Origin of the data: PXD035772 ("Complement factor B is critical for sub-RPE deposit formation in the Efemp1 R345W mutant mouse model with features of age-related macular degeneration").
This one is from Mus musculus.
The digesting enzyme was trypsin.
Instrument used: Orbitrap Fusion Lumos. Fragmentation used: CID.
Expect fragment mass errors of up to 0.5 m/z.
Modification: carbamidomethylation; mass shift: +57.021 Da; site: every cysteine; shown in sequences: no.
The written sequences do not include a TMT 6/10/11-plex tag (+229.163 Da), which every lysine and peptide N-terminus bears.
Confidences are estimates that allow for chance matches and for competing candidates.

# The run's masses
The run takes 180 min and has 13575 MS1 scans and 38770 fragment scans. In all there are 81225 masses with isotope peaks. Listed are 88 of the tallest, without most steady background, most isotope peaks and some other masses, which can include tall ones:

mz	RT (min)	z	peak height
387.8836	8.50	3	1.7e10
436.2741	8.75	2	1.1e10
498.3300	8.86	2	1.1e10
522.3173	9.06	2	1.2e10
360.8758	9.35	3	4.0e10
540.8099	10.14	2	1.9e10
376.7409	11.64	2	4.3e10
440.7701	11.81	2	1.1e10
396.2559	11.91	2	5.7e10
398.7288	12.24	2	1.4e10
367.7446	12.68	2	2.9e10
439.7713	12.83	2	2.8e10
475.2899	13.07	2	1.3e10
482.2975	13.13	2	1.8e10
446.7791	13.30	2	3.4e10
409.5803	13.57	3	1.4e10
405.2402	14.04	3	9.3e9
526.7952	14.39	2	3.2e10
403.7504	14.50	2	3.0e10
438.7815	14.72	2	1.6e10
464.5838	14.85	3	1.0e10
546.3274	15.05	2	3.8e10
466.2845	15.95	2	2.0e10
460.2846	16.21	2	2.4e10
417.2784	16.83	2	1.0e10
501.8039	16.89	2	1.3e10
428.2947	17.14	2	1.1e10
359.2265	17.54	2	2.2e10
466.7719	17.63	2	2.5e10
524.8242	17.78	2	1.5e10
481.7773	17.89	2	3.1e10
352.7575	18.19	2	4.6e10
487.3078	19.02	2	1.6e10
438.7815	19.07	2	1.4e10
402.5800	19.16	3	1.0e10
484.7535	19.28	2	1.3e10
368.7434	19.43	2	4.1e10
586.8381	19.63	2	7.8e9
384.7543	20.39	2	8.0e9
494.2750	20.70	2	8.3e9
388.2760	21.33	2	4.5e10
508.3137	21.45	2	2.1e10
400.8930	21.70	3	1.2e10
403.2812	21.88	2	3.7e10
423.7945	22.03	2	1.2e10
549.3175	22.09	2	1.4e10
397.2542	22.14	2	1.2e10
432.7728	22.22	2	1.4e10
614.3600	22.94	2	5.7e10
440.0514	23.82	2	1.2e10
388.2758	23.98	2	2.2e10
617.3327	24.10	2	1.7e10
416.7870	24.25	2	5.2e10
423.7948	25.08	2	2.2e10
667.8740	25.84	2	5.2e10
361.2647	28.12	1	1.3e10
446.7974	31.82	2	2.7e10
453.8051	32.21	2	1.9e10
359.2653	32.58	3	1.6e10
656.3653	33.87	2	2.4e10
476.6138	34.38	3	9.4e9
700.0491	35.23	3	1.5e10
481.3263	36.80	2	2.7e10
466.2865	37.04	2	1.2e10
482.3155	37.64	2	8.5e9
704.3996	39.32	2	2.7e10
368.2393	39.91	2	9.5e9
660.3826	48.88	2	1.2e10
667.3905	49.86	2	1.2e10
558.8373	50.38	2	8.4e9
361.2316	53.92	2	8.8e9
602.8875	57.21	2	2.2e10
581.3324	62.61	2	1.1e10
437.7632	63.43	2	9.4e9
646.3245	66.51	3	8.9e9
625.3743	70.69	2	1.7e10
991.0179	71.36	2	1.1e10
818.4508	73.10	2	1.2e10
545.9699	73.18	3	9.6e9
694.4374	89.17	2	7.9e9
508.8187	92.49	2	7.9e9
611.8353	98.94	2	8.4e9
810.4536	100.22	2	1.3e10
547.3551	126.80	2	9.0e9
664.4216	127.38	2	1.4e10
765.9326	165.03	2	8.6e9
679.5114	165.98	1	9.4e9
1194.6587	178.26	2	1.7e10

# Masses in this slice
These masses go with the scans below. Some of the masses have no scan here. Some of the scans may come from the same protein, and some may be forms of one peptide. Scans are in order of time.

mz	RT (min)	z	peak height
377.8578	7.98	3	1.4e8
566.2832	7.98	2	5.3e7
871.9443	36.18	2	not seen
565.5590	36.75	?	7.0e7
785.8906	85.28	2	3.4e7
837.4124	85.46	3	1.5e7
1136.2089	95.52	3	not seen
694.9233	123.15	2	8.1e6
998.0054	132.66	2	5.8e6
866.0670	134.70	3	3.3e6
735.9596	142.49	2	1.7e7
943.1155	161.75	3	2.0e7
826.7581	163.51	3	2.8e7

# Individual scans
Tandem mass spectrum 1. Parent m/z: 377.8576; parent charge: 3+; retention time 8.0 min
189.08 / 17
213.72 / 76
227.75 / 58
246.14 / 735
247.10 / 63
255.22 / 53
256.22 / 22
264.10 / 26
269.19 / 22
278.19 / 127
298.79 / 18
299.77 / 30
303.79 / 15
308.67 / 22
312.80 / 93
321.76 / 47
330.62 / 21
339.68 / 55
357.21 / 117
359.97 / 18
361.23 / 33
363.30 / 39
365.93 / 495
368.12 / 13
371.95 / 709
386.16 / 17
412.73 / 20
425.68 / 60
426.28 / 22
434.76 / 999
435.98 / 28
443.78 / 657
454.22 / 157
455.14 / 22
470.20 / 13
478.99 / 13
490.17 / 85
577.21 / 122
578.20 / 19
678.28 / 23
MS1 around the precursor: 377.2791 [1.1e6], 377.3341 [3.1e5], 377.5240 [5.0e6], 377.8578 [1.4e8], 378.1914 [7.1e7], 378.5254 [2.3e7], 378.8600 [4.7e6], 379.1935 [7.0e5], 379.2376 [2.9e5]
Peptide: SHTSEDAR 99%
From: Protein NDRG1 (Ndrg1, Q62433)
Ion assignments:
mz,ion
227.75,b2^2
246.14,y2
278.19,b3^2
312.80,b4-H2O^2
321.76,b4^2
330.62,y6-H2O^2
339.68,y6^2
361.23,y3
371.95,p-H2O^3
426.28,a2
434.76,b6-H2O^2
443.78,b6^2
454.22,b2
455.14,b2+i
490.17,y4
577.21,y5
578.20,y5+i
678.28,y6

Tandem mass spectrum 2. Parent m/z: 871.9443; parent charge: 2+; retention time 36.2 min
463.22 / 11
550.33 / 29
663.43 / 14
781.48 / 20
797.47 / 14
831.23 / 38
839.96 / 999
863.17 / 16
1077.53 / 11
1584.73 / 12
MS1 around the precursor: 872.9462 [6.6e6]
Peptide: M(ox)CENQATISSK 90%
From: Albumin (Alb, P07724)
Ion assignments:
mz,ion
463.22,y2
550.33,y3
663.43,y4
1077.53,y8

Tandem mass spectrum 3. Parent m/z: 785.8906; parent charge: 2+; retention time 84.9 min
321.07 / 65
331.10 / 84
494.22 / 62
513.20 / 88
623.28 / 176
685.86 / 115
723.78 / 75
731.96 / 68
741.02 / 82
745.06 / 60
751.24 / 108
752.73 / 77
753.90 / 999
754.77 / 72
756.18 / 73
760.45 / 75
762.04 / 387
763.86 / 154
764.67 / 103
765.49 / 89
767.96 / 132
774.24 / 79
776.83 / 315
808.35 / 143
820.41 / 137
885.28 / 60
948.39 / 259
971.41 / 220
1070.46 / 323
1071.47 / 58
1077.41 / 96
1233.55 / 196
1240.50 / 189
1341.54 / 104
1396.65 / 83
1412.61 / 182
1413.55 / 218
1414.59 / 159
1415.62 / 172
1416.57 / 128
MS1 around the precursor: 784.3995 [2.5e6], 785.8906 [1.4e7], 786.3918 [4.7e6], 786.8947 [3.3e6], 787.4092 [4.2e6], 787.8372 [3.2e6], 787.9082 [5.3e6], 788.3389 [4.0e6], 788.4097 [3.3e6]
Peptide: TYEQGYVYYR 99%
From: Lysyl oxidase homolog 1 (Loxl1, P97873)
Ion assignments:
mz,ion
321.07,y2-NH3
331.10,b1
494.22,b2
623.28,b3
751.24,b4
776.83,p-H2O^2
808.35,b5
820.41,y6
948.39,y7
971.41,b6
1070.46,b7
1071.47,b7+i
1077.41,y8
1233.55,b8
1240.50,y9
1396.65,b9

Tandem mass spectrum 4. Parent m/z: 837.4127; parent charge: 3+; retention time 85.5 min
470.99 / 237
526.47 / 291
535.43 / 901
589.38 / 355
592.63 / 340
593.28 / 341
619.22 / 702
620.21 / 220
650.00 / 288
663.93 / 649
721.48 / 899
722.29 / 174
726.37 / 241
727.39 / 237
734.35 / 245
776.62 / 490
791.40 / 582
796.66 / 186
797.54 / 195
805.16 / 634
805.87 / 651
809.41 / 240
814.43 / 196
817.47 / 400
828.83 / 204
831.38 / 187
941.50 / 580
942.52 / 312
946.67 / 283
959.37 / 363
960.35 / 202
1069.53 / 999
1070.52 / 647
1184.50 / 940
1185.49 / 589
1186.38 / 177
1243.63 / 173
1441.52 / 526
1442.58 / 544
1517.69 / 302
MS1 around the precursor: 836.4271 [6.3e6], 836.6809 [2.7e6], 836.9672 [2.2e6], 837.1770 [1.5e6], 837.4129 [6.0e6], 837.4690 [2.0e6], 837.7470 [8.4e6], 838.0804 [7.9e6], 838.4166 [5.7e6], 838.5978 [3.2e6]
Peptide: FLVHSQQPCPQGAPDCQGVR 99%
From: Multimerin-2 (Mmrn2, A6H6E2)
Ion assignments:
mz,ion
526.47,b7-H2O^2
535.43,b7^2
589.38,b3
592.63,y11^2
619.22,y5
620.21,y5+i
663.93,b9^2 or y12-H2O^2
721.48,y13^2
726.37,b4
734.35,y6
776.62,b11^2
805.16,b12^2
941.50,b6
942.52,b6+i
946.67,b15^2
959.37,y9
960.35,y9+i
1069.53,b7
1070.52,b7+i
1184.50,y11
1185.49,y11+i
1441.52,y13
1442.58,y13+i

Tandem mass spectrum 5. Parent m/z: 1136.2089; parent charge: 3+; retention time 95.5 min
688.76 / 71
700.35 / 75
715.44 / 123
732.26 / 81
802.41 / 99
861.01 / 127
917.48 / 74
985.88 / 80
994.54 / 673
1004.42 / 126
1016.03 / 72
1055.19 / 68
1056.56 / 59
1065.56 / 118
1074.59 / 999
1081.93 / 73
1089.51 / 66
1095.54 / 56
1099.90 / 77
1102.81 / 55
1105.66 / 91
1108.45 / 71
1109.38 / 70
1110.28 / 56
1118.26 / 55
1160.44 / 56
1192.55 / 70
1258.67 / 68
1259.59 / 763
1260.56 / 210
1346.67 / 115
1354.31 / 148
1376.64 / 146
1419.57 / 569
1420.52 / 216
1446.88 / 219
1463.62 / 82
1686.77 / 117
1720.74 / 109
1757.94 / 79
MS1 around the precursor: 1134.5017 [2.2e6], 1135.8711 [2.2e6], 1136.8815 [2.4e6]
Peptide: NADAVNQM(ox)AVCPGIAADSPSSTSDSPQNK 99%
From: Multiple PDZ domain protein (Mpdz, Q8VBX6)
Ion assignments:
mz,ion
688.76,y11^2
700.35,b5
715.44,y4
732.26,y12^2
802.41,y5
861.01,y15^2
994.54,y18^2
1004.42,y7
1016.03,b18^2
1065.56,y19-H2O^2
1074.59,y19^2
1089.51,b8
1105.66,y8
1108.45,b20^2
1160.44,b9
1192.55,y9
1259.59,b10
1260.56,b10+i
1346.67,b25^2
1354.31,y24^2
1376.64,y11
1419.57,b11
1420.52,b11+i
1463.62,y12
1686.77,b14
1720.74,y15
1757.94,b15

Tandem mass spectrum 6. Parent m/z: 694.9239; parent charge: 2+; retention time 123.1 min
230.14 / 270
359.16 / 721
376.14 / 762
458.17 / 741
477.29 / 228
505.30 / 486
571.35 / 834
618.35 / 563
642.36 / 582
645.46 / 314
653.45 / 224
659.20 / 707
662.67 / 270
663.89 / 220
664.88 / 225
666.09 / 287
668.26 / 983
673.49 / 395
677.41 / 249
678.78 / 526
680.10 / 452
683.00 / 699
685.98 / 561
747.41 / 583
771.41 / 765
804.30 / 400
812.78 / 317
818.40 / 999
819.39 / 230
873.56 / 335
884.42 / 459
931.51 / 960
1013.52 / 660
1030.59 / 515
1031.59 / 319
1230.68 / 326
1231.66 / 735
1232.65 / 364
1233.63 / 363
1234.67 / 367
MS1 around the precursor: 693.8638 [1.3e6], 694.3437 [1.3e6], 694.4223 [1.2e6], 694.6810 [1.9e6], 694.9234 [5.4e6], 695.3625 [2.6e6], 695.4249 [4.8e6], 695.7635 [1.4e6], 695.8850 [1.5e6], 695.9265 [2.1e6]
Peptide: EVIAEIEK 99%
From: Telomere-associated protein RIF1 (Rif1, Q6PR54)
Ion assignments:
mz,ion
359.16,b1
376.14,y1
458.17,b2
505.30,y2
571.35,b3
618.35,y3
642.36,b4
685.98,p-H2O^2
747.41,y4
771.41,b5
818.40,y5
819.39,y5+i
884.42,b6
931.51,y6
1013.52,b7
1030.59,y7
1031.59,y7+i

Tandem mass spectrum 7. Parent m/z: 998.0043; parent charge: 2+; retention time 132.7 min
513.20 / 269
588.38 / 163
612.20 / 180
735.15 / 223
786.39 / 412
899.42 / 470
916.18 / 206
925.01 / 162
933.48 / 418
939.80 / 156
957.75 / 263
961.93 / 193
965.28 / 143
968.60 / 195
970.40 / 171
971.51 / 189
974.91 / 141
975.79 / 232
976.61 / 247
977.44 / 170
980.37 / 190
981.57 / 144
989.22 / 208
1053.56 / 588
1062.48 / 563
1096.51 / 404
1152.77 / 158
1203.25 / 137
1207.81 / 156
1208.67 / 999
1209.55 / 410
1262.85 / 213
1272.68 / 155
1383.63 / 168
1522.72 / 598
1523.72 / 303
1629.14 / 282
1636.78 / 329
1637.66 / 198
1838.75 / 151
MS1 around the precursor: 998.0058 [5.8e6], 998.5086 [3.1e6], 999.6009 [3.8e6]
Peptide: ENPSEIYPIMNTTTR 90%
From: Caspase-1 (Casp1, P29452)
Ion assignments:
mz,ion
786.39,b5
899.42,b6
933.48,y8
989.22,p-H2O^2
1062.48,b7
1096.51,y9
1272.68,b9
1522.72,y13
1523.72,y13+i
1636.78,y14
1637.66,y14+i

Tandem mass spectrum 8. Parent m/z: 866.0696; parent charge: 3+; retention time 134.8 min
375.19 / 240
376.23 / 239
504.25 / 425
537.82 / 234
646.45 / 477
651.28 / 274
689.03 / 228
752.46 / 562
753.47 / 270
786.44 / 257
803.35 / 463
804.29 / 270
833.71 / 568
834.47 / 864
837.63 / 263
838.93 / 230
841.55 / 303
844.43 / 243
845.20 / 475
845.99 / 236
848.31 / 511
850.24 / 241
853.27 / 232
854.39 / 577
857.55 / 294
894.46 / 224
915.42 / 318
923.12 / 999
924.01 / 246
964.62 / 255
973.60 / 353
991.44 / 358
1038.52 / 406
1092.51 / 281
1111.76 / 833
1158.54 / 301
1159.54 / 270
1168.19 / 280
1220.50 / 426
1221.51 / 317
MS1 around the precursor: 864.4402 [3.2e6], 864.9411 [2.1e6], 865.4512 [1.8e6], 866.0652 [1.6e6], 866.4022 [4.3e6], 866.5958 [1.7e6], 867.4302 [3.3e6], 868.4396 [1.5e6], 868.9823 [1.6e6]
Peptide: DLCGQSTTQAM(ox)DQYTFELSR 99%
From: Vitamin D-binding protein (Gc, P21614)
Ion assignments:
mz,ion
375.19,y3
504.25,y4
646.45,b10^2
651.28,y5
689.03,y11^2
752.46,y6
753.47,y6+i
786.44,b5-NH3
803.35,b5 or y13^2
841.55,b13^2
854.39,y14^2
915.42,y7
923.12,b14^2
964.62,b15-H2O^2
973.60,b15^2
991.44,b7
1092.51,b8
1111.76,b17^2
1158.54,y9
1159.54,y9+i
1168.19,b18^2
1220.50,b9
1221.51,b9+i

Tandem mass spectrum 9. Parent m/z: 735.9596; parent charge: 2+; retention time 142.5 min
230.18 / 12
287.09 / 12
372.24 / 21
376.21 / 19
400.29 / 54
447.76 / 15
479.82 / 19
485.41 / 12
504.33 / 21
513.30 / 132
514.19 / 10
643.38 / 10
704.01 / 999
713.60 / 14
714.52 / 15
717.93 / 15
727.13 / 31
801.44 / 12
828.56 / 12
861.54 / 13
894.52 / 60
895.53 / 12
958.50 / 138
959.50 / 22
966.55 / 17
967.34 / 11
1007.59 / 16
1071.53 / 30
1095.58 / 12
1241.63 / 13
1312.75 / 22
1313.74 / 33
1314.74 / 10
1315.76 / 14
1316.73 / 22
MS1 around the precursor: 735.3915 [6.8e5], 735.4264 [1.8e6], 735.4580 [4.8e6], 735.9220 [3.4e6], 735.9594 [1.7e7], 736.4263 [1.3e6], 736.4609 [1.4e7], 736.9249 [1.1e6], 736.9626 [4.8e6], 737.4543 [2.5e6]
Peptide: GILPPLM(ox)QK 99%
From: Mitochondrial nicotinamide adenine dinucleotide transporter SLC25A51 (Slc25a51, Q5HZI9)
Ion assignments:
mz,ion
372.24,a2
376.21,y1
400.29,b2
504.33,y2
513.30,b3
514.19,b3+i
727.13,p-H2O^2
958.50,y6
959.50,y6+i
1071.53,y7
1095.58,b8

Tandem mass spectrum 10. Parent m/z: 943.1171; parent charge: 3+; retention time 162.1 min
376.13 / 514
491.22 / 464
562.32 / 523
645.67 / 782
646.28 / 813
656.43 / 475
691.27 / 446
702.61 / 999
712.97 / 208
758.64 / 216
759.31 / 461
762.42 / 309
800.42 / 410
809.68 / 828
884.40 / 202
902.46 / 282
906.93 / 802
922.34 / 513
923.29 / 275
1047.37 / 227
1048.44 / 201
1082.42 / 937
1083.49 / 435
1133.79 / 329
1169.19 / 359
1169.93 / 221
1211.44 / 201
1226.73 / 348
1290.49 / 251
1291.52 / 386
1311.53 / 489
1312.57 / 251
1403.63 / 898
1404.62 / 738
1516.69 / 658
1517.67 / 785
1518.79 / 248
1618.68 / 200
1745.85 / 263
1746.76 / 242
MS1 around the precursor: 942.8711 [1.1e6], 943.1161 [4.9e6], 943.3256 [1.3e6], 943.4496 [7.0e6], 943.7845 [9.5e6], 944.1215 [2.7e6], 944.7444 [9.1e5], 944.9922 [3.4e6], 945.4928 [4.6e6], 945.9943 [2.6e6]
Peptide: YYAEQYNEILTQCCAEADK 99%
From: Albumin (Alb, P07724)
Ion assignments:
mz,ion
376.13,y1
491.22,y2
562.32,y3
656.43,y9^2
691.27,y4
702.61,b9^2
712.97,y10^2
759.31,b10^2
762.42,y5
800.42,b11-H2O^2
809.68,b11^2
884.40,b5
922.34,y6
923.29,y6+i
1047.37,b6
1082.42,y7
1083.49,y7+i
1133.79,b16^2
1169.19,b17^2
1226.73,b18^2
1290.49,b8
1311.53,y9
1312.57,y9+i
1403.63,b9
1404.62,b9+i
1516.69,b10
1745.85,b12
1746.76,b12+i

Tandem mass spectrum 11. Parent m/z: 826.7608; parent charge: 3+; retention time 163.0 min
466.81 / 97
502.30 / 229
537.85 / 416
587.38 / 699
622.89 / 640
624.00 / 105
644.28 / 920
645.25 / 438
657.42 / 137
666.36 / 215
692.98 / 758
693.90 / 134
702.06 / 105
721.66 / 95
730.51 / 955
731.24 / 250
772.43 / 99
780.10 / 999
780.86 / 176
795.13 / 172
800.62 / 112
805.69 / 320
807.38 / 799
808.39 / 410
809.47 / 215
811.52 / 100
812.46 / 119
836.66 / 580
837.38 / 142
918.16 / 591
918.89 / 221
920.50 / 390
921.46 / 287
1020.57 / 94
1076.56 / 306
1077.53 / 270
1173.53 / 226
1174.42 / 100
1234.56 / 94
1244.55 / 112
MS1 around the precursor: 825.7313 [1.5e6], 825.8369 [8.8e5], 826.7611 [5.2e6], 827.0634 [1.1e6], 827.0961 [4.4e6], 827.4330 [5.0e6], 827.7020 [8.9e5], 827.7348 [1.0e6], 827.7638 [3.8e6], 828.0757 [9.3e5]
Peptide: GAGGGM(ox)GAGAAAVASAGVIYPFQPR 90%
From: Lysyl oxidase homolog 1 (Loxl1, P97873)
Ion assignments:
mz,ion
466.81,b10^2
502.30,b11^2
537.85,b12^2
587.38,b13^2
622.89,b14^2
644.28,y5
645.25,y5+i
657.42,b15-H2O^2
666.36,b15^2
692.98,b16-H2O^2
702.06,b16^2
730.51,b17^2
780.10,b18^2
800.62,y16-H2O^2
807.38,y6
808.39,y6+i
836.66,b19^2
918.16,b20^2
920.50,y7
921.46,y7+i
1076.56,y9
1173.53,b13
1174.42,b13+i
1234.56,y11
1244.55,b14

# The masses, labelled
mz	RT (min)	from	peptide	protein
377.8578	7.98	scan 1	SHTSEDAR	Ndrg1
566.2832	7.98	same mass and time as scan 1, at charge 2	SHTSEDAR	Ndrg1
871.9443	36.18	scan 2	M(ox)CENQATISSK	Alb
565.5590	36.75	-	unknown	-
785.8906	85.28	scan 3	TYEQGYVYYR	Loxl1
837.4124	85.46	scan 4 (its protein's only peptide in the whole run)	FLVHSQQPCPQGAPDCQGVR	Mmrn2 (rests on one peptide)
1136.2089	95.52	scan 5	NADAVNQM(ox)AVCPGIAADSPSSTSDSPQNK	Mpdz
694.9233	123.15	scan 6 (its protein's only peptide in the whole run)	EVIAEIEK	Rif1 (rests on one peptide)
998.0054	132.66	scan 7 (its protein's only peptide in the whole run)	ENPSEIYPIMNTTTR	Casp1 (rests on one peptide)
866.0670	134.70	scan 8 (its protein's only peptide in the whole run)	DLCGQSTTQAM(ox)DQYTFELSR	Gc (rests on one peptide)
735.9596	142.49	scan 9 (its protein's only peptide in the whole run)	GILPPLM(ox)QK	Slc25a51 (rests on one peptide)
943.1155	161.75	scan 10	YYAEQYNEILTQCCAEADK	Alb
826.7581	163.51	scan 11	GAGGGM(ox)GAGAAAVASAGVIYPFQPR	Loxl1

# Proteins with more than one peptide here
- Scans 2 and 10: 2 peptides of Albumin (Alb, P07724). These scans cover residues 180-198 and 288-298 of its 608 residues.
- Scans 3 and 11: 2 peptides of Lysyl oxidase homolog 1 (Loxl1, P97873). These scans cover residues 198-232 of its 607 residues.